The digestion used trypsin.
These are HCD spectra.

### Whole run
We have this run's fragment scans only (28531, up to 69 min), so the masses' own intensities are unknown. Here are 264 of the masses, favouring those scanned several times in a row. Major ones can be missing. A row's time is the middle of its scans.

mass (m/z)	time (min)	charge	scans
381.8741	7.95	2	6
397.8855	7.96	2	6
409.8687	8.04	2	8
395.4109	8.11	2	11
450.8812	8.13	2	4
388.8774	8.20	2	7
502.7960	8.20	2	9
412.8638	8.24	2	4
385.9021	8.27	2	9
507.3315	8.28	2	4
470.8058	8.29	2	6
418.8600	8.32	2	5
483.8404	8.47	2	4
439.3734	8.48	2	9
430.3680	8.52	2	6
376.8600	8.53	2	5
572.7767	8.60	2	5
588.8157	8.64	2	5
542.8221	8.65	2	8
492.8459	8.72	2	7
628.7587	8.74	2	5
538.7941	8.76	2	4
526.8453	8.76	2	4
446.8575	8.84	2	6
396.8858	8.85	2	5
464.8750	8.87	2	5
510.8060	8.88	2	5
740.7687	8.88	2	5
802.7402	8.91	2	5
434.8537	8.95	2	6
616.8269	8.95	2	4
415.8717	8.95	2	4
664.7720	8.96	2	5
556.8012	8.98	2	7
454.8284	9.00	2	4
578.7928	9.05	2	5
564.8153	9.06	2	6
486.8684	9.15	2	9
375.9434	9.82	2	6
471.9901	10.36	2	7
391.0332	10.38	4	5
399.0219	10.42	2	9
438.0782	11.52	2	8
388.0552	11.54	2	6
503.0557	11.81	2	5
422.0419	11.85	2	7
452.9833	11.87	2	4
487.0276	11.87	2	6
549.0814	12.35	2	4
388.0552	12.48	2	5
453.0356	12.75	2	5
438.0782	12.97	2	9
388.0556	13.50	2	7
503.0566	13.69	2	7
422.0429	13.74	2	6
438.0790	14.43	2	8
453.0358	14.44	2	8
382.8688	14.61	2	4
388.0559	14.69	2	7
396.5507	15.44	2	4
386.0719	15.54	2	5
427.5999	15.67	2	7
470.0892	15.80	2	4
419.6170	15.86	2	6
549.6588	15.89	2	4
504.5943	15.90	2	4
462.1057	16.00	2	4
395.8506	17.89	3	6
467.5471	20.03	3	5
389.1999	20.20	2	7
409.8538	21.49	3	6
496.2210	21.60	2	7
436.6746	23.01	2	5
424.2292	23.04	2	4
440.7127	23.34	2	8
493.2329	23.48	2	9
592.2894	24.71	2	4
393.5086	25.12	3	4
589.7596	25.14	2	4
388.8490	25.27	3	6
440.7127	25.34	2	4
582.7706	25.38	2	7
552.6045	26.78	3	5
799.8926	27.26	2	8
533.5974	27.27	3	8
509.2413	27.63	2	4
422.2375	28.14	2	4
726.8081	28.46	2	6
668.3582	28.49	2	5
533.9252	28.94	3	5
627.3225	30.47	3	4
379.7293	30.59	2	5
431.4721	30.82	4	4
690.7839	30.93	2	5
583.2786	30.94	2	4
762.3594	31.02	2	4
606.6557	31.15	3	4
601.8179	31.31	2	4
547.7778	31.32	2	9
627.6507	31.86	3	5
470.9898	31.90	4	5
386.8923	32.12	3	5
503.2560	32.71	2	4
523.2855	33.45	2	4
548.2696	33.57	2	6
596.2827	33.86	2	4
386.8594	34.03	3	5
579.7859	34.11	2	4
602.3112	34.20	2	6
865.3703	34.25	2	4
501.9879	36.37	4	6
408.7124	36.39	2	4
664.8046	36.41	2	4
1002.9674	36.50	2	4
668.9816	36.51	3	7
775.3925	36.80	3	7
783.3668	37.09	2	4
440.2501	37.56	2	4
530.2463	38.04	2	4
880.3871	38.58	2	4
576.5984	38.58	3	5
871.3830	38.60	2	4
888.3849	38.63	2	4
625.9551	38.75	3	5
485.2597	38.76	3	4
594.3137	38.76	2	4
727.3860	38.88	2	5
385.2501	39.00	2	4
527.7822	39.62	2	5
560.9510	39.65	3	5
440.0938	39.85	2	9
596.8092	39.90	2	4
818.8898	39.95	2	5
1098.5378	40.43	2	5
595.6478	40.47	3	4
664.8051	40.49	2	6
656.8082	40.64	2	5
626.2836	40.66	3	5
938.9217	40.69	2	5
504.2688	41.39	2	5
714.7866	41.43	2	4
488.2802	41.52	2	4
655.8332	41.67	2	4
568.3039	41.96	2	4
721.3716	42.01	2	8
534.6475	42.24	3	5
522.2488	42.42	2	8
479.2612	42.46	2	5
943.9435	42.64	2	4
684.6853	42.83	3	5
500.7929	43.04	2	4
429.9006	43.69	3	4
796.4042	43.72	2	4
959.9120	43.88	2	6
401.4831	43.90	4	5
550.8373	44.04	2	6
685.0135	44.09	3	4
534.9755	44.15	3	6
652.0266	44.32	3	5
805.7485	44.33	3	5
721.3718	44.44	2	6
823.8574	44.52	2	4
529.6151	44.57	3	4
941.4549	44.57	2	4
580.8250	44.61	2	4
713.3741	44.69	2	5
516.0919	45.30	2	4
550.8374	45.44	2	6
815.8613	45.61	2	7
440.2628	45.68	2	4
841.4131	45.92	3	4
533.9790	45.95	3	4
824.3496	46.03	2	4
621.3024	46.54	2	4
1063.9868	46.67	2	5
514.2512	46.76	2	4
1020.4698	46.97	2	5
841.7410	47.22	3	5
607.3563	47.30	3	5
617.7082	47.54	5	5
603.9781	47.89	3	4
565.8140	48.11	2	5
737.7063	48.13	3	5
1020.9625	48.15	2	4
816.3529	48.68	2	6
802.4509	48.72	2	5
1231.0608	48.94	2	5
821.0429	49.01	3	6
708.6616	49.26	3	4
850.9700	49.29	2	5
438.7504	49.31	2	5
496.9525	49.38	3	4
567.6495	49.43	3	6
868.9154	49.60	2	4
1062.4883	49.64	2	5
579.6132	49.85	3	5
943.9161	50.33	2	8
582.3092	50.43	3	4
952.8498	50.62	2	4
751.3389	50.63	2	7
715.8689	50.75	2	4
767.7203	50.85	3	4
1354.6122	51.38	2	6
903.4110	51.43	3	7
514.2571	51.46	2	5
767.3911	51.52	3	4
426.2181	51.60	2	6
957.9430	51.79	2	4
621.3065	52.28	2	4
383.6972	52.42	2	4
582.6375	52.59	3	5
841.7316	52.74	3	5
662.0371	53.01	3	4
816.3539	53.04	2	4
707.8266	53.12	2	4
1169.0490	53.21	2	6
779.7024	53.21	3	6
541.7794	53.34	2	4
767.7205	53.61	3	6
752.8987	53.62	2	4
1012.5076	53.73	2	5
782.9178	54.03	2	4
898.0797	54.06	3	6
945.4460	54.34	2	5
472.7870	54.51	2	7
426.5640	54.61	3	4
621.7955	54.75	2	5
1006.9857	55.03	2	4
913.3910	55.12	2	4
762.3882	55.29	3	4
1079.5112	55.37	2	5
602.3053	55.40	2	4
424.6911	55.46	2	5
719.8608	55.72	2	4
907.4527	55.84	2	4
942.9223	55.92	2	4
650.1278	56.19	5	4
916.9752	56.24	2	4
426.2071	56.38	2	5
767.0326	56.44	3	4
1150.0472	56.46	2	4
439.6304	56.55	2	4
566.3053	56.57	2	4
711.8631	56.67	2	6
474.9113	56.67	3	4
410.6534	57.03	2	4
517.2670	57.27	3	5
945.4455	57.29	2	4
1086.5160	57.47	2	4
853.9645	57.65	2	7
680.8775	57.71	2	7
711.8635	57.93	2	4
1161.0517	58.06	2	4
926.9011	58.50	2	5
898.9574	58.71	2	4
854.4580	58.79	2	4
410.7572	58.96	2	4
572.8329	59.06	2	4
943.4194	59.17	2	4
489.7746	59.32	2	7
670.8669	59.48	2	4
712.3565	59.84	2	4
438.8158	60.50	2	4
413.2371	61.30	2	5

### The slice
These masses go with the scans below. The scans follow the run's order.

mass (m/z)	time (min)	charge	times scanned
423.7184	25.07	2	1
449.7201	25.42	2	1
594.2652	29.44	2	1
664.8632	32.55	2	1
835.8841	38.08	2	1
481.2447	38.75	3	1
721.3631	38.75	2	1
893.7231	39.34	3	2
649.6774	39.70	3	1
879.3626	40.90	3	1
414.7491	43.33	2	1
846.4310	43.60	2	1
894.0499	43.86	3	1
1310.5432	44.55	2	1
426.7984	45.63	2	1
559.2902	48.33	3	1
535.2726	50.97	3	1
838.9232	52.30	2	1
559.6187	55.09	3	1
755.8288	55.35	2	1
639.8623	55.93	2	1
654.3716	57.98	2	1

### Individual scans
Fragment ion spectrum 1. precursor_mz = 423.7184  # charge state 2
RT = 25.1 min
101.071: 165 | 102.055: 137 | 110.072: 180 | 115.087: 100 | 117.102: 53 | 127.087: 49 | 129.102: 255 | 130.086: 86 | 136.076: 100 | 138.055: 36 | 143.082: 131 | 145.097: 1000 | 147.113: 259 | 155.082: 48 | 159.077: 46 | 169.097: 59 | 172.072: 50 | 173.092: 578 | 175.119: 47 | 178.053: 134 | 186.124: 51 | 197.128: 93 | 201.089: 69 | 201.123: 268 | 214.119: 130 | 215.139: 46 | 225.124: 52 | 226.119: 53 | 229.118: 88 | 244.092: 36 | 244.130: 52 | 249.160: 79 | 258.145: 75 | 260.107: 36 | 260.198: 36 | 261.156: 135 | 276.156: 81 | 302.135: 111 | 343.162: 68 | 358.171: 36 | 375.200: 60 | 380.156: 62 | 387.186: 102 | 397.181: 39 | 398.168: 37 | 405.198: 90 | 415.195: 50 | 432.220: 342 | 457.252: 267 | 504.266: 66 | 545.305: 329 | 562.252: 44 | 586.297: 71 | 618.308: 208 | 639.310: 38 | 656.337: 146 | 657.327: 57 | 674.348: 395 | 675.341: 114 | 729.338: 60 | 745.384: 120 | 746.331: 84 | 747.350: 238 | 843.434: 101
Fragment annotation: {"y1": 147.113, "y2": 261.156, "y3": 375.200, "y4": 432.220, "y5": 545.305, "y6": 674.348, "y7": 745.384, "b2": 173.092, "b3": 302.135, "y1-H2O": 129.102, "y1-NH3": 130.086, "y2-NH3": 244.130, "y3-NH3": 358.171, "y4-NH3": 415.195, "y6-H2O": 656.337, "y6-NH3": 657.327, "b2-H2O": 155.082, "a2": 145.097, "internal-GN": 172.072, "internal-AE": 201.089, "immonium E": 102.055}
Best match: TAELGNNK (very strong)

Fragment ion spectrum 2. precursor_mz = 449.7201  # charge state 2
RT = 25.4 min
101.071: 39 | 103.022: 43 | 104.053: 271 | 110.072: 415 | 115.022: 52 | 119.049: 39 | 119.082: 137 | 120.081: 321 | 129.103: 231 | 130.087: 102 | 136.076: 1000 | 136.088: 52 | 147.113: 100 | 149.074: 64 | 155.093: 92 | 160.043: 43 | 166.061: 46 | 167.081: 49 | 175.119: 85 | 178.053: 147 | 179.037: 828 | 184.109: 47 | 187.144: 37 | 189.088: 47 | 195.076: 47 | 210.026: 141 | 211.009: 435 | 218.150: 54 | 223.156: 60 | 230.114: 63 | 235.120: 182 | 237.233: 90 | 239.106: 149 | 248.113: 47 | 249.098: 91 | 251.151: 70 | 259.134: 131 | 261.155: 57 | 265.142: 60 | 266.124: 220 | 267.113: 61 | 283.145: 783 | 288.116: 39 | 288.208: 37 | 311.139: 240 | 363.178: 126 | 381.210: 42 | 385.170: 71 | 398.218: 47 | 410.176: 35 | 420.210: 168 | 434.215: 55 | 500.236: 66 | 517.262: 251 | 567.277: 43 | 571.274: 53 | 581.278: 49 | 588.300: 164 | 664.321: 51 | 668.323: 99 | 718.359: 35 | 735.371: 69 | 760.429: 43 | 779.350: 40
Fragment annotation: -
Best match: no reliable match

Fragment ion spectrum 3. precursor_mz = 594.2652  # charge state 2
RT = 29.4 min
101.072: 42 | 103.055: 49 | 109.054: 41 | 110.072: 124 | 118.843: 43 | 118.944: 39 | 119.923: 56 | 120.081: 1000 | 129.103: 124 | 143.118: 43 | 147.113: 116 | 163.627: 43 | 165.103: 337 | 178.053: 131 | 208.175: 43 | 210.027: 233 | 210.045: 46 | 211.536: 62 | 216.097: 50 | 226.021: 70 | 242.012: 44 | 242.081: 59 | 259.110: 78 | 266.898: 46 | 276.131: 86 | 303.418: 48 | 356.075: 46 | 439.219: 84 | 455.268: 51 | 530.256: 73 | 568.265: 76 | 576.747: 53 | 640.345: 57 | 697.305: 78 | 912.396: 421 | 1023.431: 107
Fragment annotation: {"y1": 147.113, "y3": 439.219, "y4": 568.265, "y5": 697.305, "y7": 912.396, "b2": 276.131, "y1-H2O": 129.103, "y8-NH3": 1023.431, "b2-NH3": 259.110, "internal-QS": 216.097, "immonium Q": 101.072, "immonium F": 120.081}
Best match: FQSQEEYEK (very strong)

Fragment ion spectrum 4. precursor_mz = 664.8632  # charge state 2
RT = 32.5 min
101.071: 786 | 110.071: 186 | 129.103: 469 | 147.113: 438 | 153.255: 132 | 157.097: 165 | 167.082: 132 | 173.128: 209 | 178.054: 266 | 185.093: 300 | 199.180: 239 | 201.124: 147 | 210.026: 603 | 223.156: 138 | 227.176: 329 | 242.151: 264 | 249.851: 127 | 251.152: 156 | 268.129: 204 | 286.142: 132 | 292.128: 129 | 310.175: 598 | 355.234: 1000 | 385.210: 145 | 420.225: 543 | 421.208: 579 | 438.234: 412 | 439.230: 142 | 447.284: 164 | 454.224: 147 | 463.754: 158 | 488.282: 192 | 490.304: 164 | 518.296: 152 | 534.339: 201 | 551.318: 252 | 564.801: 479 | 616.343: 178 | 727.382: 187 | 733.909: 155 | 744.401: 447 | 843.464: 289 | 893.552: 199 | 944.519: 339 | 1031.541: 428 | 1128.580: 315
Fragment annotation: {"y1": 147.113, "y4": 488.282, "y5": 616.343, "y6": 744.401, "y7": 843.464, "y8": 944.519, "y9": 1031.541, "y10(2+)": 564.801, "b2": 201.124, "b4": 385.210, "y1-H2O": 129.103, "y6-NH3": 727.382, "y8-H2O(2+)": 463.754, "a2": 173.128, "internal-PST-H2O": 268.129, "internal-PST": 286.142, "immonium Q": 101.071}
Best match: ISPSTVQQNNIK (very strong)

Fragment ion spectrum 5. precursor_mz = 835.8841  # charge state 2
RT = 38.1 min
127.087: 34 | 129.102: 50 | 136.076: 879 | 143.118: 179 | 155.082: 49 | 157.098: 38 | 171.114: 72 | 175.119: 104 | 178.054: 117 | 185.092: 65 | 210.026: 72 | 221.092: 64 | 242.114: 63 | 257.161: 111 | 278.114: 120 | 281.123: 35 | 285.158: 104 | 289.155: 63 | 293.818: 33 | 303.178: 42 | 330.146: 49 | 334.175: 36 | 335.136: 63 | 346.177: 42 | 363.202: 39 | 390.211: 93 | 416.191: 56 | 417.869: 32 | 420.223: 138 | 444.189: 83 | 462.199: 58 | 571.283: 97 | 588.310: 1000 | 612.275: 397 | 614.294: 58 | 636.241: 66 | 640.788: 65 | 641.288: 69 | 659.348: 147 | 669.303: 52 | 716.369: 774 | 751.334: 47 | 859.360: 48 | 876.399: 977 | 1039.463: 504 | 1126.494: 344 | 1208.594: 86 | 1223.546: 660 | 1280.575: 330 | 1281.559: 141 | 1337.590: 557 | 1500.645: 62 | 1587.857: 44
Fragment annotation: {"y1": 175.119, "y2": 303.178, "y3": 390.211, "y5": 588.310, "y6": 659.348, "y7": 716.369, "y8": 876.399, "y9": 1039.463, "y10": 1126.494, "y11": 1223.546, "y11(2+)": 612.275, "y12": 1280.575, "y12(2+)": 640.788, "y13": 1337.590, "y13(2+)": 669.303, "y14": 1500.645, "b2": 171.114, "b3": 334.175, "b13": 1281.559, "y5-NH3": 571.283, "b7-H2O": 614.294, "a2": 143.118, "internal-GP-CO": 127.087, "internal-GP": 155.082, "internal-PS-CO": 157.098, "internal-PS": 185.092, "internal-YG": 221.092, "internal-GPS": 242.114, "internal-YGG": 278.114, "internal-PSYC[+57.0215]GA": 636.241, "immonium Y": 136.076, "y12(2+) isotope": 641.288}
Best match: GLYGGPSYC[+57.0215]GAPTSQR (very strong)

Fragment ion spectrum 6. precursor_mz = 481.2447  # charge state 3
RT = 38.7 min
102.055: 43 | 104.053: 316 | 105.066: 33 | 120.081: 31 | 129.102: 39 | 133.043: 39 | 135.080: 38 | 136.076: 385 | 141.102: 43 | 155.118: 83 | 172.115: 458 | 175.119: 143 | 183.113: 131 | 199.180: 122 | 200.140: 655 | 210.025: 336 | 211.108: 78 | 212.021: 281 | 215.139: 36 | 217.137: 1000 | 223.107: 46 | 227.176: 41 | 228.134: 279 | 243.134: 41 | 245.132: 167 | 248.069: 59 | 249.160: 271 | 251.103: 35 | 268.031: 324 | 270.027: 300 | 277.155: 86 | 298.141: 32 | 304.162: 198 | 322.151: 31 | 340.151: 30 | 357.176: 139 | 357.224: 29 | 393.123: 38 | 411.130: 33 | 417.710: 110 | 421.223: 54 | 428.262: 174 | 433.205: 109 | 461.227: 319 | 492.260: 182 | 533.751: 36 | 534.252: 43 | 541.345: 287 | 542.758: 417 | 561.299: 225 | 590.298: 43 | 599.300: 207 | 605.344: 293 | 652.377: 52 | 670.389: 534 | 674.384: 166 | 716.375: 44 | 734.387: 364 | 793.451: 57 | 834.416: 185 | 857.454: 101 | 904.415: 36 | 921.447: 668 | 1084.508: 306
Fragment annotation: {"y1": 175.119, "y2": 304.162, "y3": 433.205, "y4": 561.299, "y5": 674.384, "y6": 834.416, "y6(2+)": 417.710, "y7": 921.447, "y7(2+)": 461.227, "y8": 1084.508, "y8(2+)": 542.758, "y9(2+)": 599.300, "b2": 245.132, "y7-NH3": 904.415, "y8-H2O(2+)": 533.751, "b5-H2O": 590.298, "a2": 217.137, "internal-II-CO": 199.180, "internal-YS-CO": 223.107, "internal-II": 227.176, "internal-SC[+57.0215]": 248.069, "internal-IY-CO": 249.160, "internal-YS": 251.103, "internal-IY": 277.155, "internal-YSC[+57.0215]-H2O": 393.123, "internal-YSC[+57.0215]": 411.130, "immonium E": 102.055, "immonium M": 104.053, "immonium C(cam)": 133.043, "immonium Y": 136.076, "y8-H2O(2+) isotope": 534.252}
Best match: MIIYSC[+57.0215]LKEER (very strong)

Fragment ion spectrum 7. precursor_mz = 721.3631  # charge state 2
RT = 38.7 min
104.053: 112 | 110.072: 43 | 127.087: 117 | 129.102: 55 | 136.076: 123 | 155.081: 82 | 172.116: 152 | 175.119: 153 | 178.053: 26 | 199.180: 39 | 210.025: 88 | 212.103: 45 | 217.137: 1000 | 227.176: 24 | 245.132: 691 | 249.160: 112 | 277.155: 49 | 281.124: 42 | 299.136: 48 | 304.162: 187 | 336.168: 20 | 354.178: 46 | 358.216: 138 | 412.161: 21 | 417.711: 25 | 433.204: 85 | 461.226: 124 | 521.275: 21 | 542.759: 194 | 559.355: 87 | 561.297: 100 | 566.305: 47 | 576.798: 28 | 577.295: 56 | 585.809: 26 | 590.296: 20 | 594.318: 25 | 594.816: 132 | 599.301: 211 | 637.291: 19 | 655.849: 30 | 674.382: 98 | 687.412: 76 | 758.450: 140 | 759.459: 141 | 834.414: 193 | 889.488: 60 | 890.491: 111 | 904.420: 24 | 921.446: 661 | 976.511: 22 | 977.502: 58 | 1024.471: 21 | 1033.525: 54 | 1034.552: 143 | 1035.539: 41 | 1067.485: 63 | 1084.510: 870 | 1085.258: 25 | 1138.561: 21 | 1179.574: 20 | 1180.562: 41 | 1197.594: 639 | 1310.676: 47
The same neutral mass as scan 6, in a different charge state and at about the same time. The peaks in common include that scan's y5, y6, y6(2+), y7, y7(2+), y8, y8(2+) and y9(2+).
Fragment annotation: {"y1": 175.119, "y2": 304.162, "y3": 433.204, "y4": 561.297, "y5": 674.382, "y6": 834.414, "y6(2+)": 417.711, "y7": 921.446, "y7(2+)": 461.226, "y8": 1084.510, "y8(2+)": 542.759, "y9": 1197.594, "y9(2+)": 599.301, "y10": 1310.676, "b2": 245.132, "b3": 358.216, "b4": 521.275, "b9": 1138.561, "y7-NH3": 904.420, "y8-NH3": 1067.485, "y9-H2O": 1179.574, "y9-NH3": 1180.562, "b5-H2O": 590.296, "a2": 217.137, "internal-II-CO": 199.180, "internal-II": 227.176, "internal-IY-CO": 249.160, "internal-IY": 277.155, "immonium M": 104.053, "immonium Y": 136.076}
Best match: MIIYSC[+57.0215]LKEER (very strong)

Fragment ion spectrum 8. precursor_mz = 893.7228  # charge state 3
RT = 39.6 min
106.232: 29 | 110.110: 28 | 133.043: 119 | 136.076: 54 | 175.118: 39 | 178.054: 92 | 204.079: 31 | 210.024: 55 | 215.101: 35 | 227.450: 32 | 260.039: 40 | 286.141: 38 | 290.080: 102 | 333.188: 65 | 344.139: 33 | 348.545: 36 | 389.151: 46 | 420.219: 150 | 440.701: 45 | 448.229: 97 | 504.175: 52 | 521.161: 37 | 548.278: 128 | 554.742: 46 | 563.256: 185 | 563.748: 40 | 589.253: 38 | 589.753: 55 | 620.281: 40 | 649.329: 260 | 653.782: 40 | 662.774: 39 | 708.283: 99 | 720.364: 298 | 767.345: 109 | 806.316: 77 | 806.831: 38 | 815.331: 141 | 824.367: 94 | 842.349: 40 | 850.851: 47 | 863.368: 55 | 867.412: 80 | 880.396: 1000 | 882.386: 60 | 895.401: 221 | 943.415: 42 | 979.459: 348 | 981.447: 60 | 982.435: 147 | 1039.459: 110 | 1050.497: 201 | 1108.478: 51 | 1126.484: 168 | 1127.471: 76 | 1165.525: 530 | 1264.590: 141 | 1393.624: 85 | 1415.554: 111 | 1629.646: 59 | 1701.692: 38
Fragment annotation: {"y1": 175.118, "y3": 333.188, "y4": 420.219, "y5": 548.278, "y6": 649.329, "y7": 720.364, "y8": 880.396, "y8(2+)": 440.701, "y9": 979.459, "y10": 1050.497, "y11": 1165.525, "y12": 1264.590, "y13": 1393.624, "b4": 448.229, "b5": 563.256, "b6": 620.281, "b7": 767.345, "b8": 824.367, "b9": 895.401, "b10": 982.435, "b11": 1039.459, "b12": 1126.484, "b12(2+)": 563.748, "b14": 1415.554, "b14(2+)": 708.283, "b16": 1629.646, "b16(2+)": 815.331, "b17(2+)": 850.851, "y8-NH3": 863.368, "b12-H2O": 1108.478, "b12-H2O(2+)": 554.742, "a9": 867.412, "internal-VD": 215.101, "internal-VDA": 286.141, "internal-C[+57.0215]E": 290.080, "internal-C[+57.0215]EV": 389.151, "internal-C[+57.0215]EVD": 504.175, "immonium C(cam)": 133.043, "immonium Y": 136.076}
Best match: AGYRDGFGASGSC[+57.0215]EVDAVC[+57.0215]ATQSGTR (very strong)

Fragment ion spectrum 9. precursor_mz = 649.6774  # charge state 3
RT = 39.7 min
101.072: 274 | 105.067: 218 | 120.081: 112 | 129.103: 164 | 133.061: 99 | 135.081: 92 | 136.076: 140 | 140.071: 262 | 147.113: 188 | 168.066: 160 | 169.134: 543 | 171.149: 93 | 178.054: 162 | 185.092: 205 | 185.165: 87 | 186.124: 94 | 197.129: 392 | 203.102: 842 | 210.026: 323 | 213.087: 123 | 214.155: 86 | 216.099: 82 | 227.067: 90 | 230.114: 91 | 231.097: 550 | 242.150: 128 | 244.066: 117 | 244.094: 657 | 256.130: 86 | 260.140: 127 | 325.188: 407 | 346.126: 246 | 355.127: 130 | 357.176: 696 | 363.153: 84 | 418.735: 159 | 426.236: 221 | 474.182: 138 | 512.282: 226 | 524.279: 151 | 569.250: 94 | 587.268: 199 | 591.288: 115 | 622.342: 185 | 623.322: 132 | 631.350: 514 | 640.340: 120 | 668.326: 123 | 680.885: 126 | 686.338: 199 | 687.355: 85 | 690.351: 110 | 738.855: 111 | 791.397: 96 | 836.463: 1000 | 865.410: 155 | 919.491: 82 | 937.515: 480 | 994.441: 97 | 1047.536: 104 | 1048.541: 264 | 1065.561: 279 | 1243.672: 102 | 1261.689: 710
Fragment annotation: {"y1": 147.113, "y4": 512.282, "y5": 640.340, "y7": 836.463, "y7(2+)": 418.735, "y8": 937.515, "y9": 1065.561, "y11": 1261.689, "y11(2+)": 631.350, "y12(2+)": 680.885, "b2": 231.097, "b3": 346.126, "b4": 474.182, "b5": 587.268, "b6": 686.338, "y1-H2O": 129.103, "y5-NH3": 623.322, "y8-H2O": 919.491, "y9-NH3": 1048.541, "y9-H2O(2+)": 524.279, "y11-H2O": 1243.672, "b2-H2O": 213.087, "b5-H2O": 569.250, "b6-H2O": 668.326, "a2": 203.102, "internal-VP-CO": 169.134, "internal-VP": 197.129, "internal-QL-CO": 214.155, "internal-DQ-CO": 216.099, "internal-QT": 230.114, "internal-QL": 242.150, "internal-DQ": 244.094, "internal-PVQ": 325.188, "internal-DQL": 357.176, "internal-PVQT": 426.236, "internal-PVQHE": 591.288, "immonium Q": 101.072}
Best match: TEDQLVPVQTPVQHEVK (very strong)

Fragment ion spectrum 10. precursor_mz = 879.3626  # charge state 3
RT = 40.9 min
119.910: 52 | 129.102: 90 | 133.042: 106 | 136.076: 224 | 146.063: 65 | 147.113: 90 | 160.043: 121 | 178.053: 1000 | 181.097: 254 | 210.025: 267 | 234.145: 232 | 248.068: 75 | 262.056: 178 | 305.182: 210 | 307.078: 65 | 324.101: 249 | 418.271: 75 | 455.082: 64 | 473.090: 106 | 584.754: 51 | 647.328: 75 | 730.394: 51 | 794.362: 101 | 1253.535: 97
Fragment annotation: {"y1": 147.113, "y2": 234.145, "y3": 305.182, "y4": 418.271, "y6": 647.328, "y7": 794.362, "y11": 1253.535, "b2": 324.101, "y1-H2O": 129.102, "immonium C(cam)": 133.042, "immonium Y": 136.076}
Best match: YC[+57.0215]PSIAAGGVSC[+57.0215]C[+57.0215]SDEQM[+15.9949]DNLASK (strong)

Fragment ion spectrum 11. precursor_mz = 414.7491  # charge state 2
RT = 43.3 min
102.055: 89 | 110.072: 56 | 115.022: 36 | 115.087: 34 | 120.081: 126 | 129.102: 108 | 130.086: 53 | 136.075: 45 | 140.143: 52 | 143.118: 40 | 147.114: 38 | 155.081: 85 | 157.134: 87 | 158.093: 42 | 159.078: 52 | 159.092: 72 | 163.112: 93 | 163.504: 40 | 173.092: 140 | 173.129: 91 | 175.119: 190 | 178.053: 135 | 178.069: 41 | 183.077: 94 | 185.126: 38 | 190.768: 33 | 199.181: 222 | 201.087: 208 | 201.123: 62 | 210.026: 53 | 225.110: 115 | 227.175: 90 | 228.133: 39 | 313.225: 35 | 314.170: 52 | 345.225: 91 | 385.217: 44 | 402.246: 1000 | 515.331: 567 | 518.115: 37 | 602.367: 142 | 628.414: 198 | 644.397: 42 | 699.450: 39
Fragment annotation: {"y1": 175.119, "y3": 345.225, "y4": 402.246, "y5": 515.331, "y6": 628.414, "y7": 699.450, "b2": 201.087, "b3": 314.170, "y1-NH3": 158.093, "y4-NH3": 385.217, "b2-H2O": 183.077, "a1": 102.055, "a2": 173.092, "internal-AL-CO": 157.134, "internal-AL": 185.126, "internal-LL-CO": 199.181, "internal-LL": 227.175, "internal-LGG": 228.133}
Best match: EALLGGLR (very strong)

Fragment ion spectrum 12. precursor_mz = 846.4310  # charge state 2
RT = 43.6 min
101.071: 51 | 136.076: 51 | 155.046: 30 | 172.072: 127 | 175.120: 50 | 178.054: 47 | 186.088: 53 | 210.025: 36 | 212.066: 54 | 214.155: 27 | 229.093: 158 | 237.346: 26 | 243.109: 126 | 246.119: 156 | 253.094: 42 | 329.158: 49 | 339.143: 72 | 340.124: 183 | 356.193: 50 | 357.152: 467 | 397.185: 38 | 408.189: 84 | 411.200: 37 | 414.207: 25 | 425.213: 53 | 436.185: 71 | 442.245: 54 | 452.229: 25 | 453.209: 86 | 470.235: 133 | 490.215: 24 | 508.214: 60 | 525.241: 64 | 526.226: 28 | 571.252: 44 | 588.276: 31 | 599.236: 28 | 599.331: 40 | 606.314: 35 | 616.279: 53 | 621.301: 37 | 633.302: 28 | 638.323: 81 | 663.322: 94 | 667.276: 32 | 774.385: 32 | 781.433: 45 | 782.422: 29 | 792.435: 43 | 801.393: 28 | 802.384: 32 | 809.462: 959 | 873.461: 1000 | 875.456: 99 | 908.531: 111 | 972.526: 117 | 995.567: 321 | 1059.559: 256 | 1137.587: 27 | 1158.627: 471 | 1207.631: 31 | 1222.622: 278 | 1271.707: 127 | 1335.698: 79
Fragment annotation: {"y1": 175.120, "y6": 663.322, "y8": 873.461, "y9": 972.526, "y10": 1059.559, "y11": 1222.622, "y12": 1335.698, "b2": 172.072, "b3": 229.093, "b4": 357.152, "b5": 470.235, "b6": 633.302, "y8-CH4SO": 809.462, "y9-CH4SO": 908.531, "y10-CH4SO": 995.567, "y11-CH4SO": 1158.627, "y12-CH4SO": 1271.707, "b2-NH3": 155.046, "b3-NH3": 212.066, "b4-H2O": 339.143, "b4-NH3": 340.124, "b5-H2O": 452.229, "b5-NH3": 453.209, "b6-NH3": 616.279, "b8-H2O": 801.393, "a4": 329.158, "internal-GQ": 186.088, "internal-GGQ": 243.109, "internal-GGQI": 356.193, "immonium Q": 101.071, "immonium Y": 136.076}
Best match: NGGQIYSVPIGGM[+15.9949]VQR (very strong)

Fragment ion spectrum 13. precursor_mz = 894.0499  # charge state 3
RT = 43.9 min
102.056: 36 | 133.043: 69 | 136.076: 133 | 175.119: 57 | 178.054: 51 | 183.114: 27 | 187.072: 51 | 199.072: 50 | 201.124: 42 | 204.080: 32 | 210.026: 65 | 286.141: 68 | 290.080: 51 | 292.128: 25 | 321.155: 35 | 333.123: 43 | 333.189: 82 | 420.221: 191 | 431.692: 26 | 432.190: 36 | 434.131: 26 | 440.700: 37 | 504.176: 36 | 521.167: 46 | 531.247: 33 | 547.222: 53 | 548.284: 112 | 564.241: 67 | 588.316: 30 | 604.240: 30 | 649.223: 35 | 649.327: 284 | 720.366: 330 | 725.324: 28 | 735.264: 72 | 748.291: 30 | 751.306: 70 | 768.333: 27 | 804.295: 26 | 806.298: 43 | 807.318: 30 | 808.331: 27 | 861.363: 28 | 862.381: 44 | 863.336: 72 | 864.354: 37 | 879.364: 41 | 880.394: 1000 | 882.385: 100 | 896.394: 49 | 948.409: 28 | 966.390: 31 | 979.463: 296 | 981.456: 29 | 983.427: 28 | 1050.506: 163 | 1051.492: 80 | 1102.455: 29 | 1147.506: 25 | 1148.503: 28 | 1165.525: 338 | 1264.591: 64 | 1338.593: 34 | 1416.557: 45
Against scan 8, the neutral mass is about 0.98 Da heavier. The peaks in common include that scan's y6, y7, y8, y8(2+), y9, y10, y11 and y12. Shifted by that mass: that scan's b5 to 564.241, b7 to 768.333, b9 to 896.394, b10 to 983.427, b14 to 1416.557.
Fragment annotation: {"y1": 175.119, "y3": 333.189, "y4": 420.221, "y5": 548.284, "y6": 649.327, "y7": 720.366, "y8": 880.394, "y8(2+)": 440.700, "y9": 979.463, "y10": 1050.506, "y11": 1165.525, "y12": 1264.591, "b3": 292.128, "b5": 564.241, "b7": 768.333, "b9": 896.394, "b10": 983.427, "b14": 1416.557, "y5-NH3": 531.247, "y8-H2O": 862.381, "y8-H2O(2+)": 431.692, "y11-H2O": 1147.506, "y11-NH3": 1148.503, "y19-NH3(2+)": 948.409, "b4-NH3": 432.190, "b5-NH3": 547.222, "b6-NH3": 604.240, "b7-NH3": 751.306, "b8-NH3": 808.331, "b9-NH3": 879.364, "b10-NH3": 966.390, "b16-NH3(2+)": 807.318, "internal-DA": 187.072, "internal-VDA": 286.141, "internal-C[+57.0215]E": 290.080, "internal-YR[+0.9840]": 321.155, "internal-C[+57.0215]AT": 333.123, "internal-C[+57.0215]EVD": 504.176, "immonium E": 102.056, "immonium C(cam)": 133.043, "immonium Y": 136.076}
Best match: AGYR[+0.9840]DGFGASGSC[+57.0215]EVDAVC[+57.0215]ATQSGTR (strong)

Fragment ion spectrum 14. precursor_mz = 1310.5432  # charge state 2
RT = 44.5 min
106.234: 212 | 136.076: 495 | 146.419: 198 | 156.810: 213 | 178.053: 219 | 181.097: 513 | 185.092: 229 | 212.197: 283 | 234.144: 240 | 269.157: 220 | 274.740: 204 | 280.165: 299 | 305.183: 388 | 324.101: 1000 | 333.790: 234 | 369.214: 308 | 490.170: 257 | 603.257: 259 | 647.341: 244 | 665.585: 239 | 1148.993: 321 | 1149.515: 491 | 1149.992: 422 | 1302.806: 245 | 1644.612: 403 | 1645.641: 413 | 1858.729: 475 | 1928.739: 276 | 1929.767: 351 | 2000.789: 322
Compared with scan 10, the neutral mass is about 15.99 Da lighter. Shared peaks include that scan's b2, y2, y3 and y6.
Fragment annotation: {"y2": 234.144, "y3": 305.183, "y6": 647.341, "y14": 1644.612, "y22(2+)": 1148.993, "b2": 324.101, "b4-H2O": 490.170, "b5-H2O": 603.257, "internal-PSIA": 369.214, "immonium Y": 136.076}
Best match: YC[+57.0215]PSIAAGGVSC[+57.0215]C[+57.0215]SDEQMDNLASK (weak)

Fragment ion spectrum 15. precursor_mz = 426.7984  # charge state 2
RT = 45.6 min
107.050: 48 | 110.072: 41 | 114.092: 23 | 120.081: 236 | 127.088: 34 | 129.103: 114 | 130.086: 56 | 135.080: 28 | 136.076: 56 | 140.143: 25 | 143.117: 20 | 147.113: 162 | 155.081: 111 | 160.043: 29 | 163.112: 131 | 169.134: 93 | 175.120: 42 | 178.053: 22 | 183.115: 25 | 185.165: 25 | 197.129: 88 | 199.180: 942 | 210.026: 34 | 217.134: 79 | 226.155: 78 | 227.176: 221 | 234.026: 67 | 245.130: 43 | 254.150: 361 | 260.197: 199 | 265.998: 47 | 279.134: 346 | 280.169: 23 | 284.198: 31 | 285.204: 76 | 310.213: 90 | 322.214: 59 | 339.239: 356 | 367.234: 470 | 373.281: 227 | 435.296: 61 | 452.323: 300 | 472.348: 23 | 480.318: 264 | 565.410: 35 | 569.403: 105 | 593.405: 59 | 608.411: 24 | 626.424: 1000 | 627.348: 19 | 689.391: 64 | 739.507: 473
Fragment annotation: {"y1": 147.113, "y2": 260.197, "y3": 373.281, "y4": 472.348, "y5": 569.403, "y5(2+)": 285.204, "y6": 626.424, "y7": 739.507, "b2": 227.176, "b3": 284.198, "b5": 480.318, "b6": 593.405, "y1-H2O": 129.103, "y1-NH3": 130.086, "a2": 199.180, "a5": 452.323, "a6": 565.410, "internal-GP-CO": 127.088, "internal-GP": 155.081, "internal-PV-CO": 169.134, "internal-PV": 197.129, "internal-GPV": 254.150, "internal-PVI": 310.213, "internal-LGPV": 367.234}
Best match: ILGPVIIK (very strong)

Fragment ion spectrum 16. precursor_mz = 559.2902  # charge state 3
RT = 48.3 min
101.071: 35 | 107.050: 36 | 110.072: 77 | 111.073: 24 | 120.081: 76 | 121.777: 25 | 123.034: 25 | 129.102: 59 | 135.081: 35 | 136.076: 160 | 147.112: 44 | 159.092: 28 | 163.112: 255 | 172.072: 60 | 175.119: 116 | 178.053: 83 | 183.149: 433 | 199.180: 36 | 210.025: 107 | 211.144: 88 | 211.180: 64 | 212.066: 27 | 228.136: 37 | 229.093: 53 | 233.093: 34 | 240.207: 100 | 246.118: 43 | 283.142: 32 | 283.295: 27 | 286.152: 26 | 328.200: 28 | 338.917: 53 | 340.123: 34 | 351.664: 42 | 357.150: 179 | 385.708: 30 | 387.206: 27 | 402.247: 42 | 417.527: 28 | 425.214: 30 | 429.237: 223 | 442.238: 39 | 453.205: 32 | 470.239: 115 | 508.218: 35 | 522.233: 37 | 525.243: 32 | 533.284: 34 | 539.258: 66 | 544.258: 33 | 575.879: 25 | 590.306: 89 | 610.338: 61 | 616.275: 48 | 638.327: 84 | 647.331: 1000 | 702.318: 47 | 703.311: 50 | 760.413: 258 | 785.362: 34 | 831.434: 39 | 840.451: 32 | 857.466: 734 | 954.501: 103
Against scan 12, the neutral mass is about 16.00 Da lighter. The peaks in common include that scan's b2, b3, b4, b5 and y1. Shifted by that mass: scan 12's y6 to 647.331, y8 to 857.466.
Fragment annotation: {"y1": 175.119, "y3": 402.247, "y4": 533.284, "y5": 590.306, "y6": 647.331, "y7": 760.413, "y8": 857.466, "y8(2+)": 429.237, "b2": 172.072, "b3": 229.093, "b4": 357.150, "b5": 470.239, "y2-NH3": 286.152, "y8-NH3": 840.451, "b3-NH3": 212.066, "b4-NH3": 340.123, "b5-NH3": 453.205, "b6-NH3": 616.275, "b7-H2O": 702.318, "b7-NH3": 703.311, "a5": 442.238, "internal-PI-CO": 183.149, "internal-PI": 211.144, "internal-VQ": 228.136, "immonium Q": 101.071, "immonium Y": 136.076}
Best match: NGGQIYSVPIGGMVQR (very strong)

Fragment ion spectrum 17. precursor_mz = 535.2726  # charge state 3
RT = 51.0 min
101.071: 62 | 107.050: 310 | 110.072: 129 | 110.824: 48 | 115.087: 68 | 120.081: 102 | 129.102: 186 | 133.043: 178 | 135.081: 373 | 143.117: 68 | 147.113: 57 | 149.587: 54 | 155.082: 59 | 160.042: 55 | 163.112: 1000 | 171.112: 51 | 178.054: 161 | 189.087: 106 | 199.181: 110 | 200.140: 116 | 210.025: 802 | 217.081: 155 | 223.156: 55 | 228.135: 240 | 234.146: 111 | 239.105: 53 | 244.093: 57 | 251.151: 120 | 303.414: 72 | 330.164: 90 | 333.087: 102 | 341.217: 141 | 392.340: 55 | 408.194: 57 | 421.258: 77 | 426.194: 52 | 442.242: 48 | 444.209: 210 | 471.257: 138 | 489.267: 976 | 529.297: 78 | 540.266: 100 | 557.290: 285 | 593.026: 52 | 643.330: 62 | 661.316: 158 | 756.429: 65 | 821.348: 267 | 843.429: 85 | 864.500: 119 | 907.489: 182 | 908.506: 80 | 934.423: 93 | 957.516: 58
Fragment annotation: {"y1": 147.113, "y2": 234.146, "y5": 489.267, "y7": 661.316, "y8": 821.348, "y9": 934.423, "b2": 217.081, "b3": 330.164, "b4": 444.209, "b5": 557.290, "y1-H2O": 129.102, "y5-H2O": 471.257, "b4-H2O": 426.194, "b5-NH3": 540.266, "a2": 189.087, "a5": 529.297, "internal-C[+57.0215]GD": 333.087, "internal-INI": 341.217, "immonium C(cam)": 133.043}
Best match: SEINILLC[+57.0215]GDPGTSK (very strong)

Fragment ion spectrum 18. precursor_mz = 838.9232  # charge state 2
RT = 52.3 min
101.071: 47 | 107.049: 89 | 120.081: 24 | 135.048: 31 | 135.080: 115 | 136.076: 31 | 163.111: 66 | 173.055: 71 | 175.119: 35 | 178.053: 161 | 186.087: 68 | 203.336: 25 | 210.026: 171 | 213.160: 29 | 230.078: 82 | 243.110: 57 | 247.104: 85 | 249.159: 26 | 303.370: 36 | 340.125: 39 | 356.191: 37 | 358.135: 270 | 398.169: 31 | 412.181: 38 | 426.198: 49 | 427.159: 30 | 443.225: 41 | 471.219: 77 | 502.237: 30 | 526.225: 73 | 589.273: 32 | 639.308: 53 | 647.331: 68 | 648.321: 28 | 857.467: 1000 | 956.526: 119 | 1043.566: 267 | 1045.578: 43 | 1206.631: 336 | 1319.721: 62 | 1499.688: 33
Compared with scan 16, the neutral mass is about 0.98 Da heavier. Recurring here: scan 16's y1, y6 and y8. Moved by the same mass: that scan's b2 to 173.055, b3 to 230.078, b4 to 358.135, b5 to 471.219.
Fragment annotation: {"y1": 175.119, "y6": 647.331, "y8": 857.467, "y9": 956.526, "y10": 1043.566, "y11": 1206.631, "y12": 1319.721, "b2": 173.055, "b3": 230.078, "b4": 358.135, "b5": 471.219, "b4-H2O": 340.125, "a5": 443.225, "internal-GQ": 186.087, "internal-GGQ": 243.110, "internal-GGQI": 356.191, "immonium Q": 101.071, "immonium Y": 136.076}
Best match: N[+0.9840]GGQIYSVPIGGMVQR (very strong)

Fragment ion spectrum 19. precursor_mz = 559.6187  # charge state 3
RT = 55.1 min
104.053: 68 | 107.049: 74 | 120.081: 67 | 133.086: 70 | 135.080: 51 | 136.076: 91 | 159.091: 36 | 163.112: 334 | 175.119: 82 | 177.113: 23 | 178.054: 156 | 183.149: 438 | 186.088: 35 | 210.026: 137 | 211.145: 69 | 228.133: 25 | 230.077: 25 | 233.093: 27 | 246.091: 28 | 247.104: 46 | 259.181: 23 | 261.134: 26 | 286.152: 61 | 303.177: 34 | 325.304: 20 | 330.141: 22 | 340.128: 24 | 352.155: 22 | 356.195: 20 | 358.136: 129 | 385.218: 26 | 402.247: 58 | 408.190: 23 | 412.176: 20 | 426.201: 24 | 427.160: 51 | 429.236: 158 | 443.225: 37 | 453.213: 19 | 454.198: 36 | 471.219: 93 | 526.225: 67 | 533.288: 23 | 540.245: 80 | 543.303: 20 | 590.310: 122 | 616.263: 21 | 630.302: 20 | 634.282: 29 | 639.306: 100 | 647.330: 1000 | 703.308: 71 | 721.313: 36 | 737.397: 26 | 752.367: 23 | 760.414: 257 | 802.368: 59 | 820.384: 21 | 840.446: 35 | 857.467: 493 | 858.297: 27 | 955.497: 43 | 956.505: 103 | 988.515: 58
The same neutral mass as scan 18, in a different charge state, but 3 min later. The peaks in common include that scan's b3, b4, b5, y1, y6 and y8.
Fragment annotation: {"y1": 175.119, "y2": 303.177, "y3": 402.247, "y4": 533.288, "y5": 590.310, "y6": 647.330, "y7": 760.414, "y8": 857.467, "y8(2+)": 429.236, "b3": 230.077, "b4": 358.136, "b5": 471.219, "b6": 634.282, "b7": 721.313, "b8": 820.384, "y2-NH3": 286.152, "y3-NH3": 385.218, "y6-NH3": 630.302, "y8-NH3": 840.446, "b4-H2O": 340.128, "b5-H2O": 453.213, "b5-NH3": 454.198, "b7-H2O": 703.308, "b8-H2O": 802.368, "a4": 330.141, "a5": 443.225, "internal-PI-CO": 183.149, "internal-GQ": 186.088, "internal-PI": 211.145, "internal-VQ": 228.133, "internal-GGM": 246.091, "internal-GGQI": 356.195, "immonium M": 104.053, "immonium Y": 136.076}
Best match: N[+0.9840]GGQIYSVPIGGMVQR (very strong)

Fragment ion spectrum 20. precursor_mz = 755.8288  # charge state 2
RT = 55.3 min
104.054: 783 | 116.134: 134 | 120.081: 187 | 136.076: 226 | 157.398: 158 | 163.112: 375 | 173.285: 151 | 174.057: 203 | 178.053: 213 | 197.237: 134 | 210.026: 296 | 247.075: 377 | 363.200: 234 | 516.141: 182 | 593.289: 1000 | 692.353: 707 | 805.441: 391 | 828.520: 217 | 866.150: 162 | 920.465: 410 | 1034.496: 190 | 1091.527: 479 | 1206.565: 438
Fragment annotation: {"y3": 363.200, "y5": 593.289, "y6": 692.353, "y7": 805.441, "y8": 920.465, "y9": 1034.496, "y10": 1091.527, "y11": 1206.565, "b1": 174.057, "internal-MD": 247.075, "immonium M": 104.054}
Best match: [+42.0106]-MMDGNDLVTETSR (very strong)

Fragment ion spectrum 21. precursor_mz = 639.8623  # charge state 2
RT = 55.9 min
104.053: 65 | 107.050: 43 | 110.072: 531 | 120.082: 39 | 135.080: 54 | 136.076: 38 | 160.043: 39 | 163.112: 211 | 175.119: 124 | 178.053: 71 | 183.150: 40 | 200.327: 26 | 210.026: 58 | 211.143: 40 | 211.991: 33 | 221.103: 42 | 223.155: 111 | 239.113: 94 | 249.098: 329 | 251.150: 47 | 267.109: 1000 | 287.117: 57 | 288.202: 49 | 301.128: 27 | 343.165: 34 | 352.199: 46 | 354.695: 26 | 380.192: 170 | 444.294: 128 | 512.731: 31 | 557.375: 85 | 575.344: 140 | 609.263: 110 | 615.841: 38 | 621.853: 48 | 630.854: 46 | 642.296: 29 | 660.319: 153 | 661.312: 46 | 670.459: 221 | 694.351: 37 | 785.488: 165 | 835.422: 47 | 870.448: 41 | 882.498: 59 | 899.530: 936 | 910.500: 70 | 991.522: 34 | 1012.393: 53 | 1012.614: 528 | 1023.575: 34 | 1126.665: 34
Fragment annotation: {"y1": 175.119, "y2": 288.202, "y4": 444.294, "y5": 557.375, "y6": 670.459, "y7": 785.488, "y8": 899.530, "y9": 1012.614, "y10(2+)": 575.344, "b2": 267.109, "b3": 380.192, "b5": 609.263, "b7": 835.422, "b9": 991.522, "y8-NH3": 882.498, "b2-H2O": 249.098, "a2": 239.113, "a3": 352.199, "p-H2O(2+)": 630.854, "internal-HI-CO": 223.155, "internal-HI": 251.150, "immonium H": 110.072}
Best match: [+42.0106]-SHINDLIGVLR (very strong)

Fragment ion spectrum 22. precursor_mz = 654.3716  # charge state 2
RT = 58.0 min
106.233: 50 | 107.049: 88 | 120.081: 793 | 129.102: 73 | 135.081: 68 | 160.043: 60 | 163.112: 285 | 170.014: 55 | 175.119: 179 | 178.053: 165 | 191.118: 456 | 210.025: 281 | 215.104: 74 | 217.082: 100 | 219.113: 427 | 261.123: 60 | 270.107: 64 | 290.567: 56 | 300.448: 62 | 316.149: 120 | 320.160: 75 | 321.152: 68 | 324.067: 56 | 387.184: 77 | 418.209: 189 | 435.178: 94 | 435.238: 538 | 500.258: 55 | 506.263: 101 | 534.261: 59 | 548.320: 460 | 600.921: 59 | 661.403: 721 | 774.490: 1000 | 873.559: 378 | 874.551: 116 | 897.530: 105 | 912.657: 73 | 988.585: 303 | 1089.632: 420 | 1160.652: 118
Fragment annotation: {"y1": 175.119, "y3": 435.238, "y4": 548.320, "y5": 661.403, "y6": 774.490, "y7": 873.559, "y8": 988.585, "y9": 1089.632, "y10": 1160.652, "b2": 219.113, "b3": 320.160, "b5": 534.261, "y2-NH3": 321.152, "y3-NH3": 418.209, "a2": 191.118, "a5": 506.263, "internal-DV": 215.104, "internal-TD": 217.082, "internal-PY": 261.123, "internal-TDV": 316.149, "immonium F": 120.081}
Best match: FATDVLLLPYR (very strong)

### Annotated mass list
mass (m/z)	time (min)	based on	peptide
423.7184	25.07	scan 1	TAELGNNK
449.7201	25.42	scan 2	unlabelled
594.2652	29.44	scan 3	FQSQEEYEK
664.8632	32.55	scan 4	ISPSTVQQNNIK
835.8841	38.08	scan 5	GLYGGPSYC[+57.0215]GAPTSQR
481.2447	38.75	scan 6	MIIYSC[+57.0215]LKEER
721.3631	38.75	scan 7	MIIYSC[+57.0215]LKEER
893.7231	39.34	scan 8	AGYRDGFGASGSC[+57.0215]EVDAVC[+57.0215]ATQSGTR
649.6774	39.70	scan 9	TEDQLVPVQTPVQHEVK
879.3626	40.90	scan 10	YC[+57.0215]PSIAAGGVSC[+57.0215]C[+57.0215]SDEQM[+15.9949]DNLASK
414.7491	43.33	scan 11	EALLGGLR
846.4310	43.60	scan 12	NGGQIYSVPIGGM[+15.9949]VQR
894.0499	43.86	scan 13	AGYR[+0.9840]DGFGASGSC[+57.0215]EVDAVC[+57.0215]ATQSGTR
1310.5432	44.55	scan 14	YC[+57.0215]PSIAAGGVSC[+57.0215]C[+57.0215]SDEQMDNLASK (uncertain)
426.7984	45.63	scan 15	ILGPVIIK
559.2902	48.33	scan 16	NGGQIYSVPIGGMVQR
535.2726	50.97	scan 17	SEINILLC[+57.0215]GDPGTSK
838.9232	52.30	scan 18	N[+0.9840]GGQIYSVPIGGMVQR
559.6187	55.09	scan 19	N[+0.9840]GGQIYSVPIGGMVQR
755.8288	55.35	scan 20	[+42.0106]-MMDGNDLVTETSR
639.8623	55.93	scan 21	[+42.0106]-SHINDLIGVLR
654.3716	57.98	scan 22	FATDVLLLPYR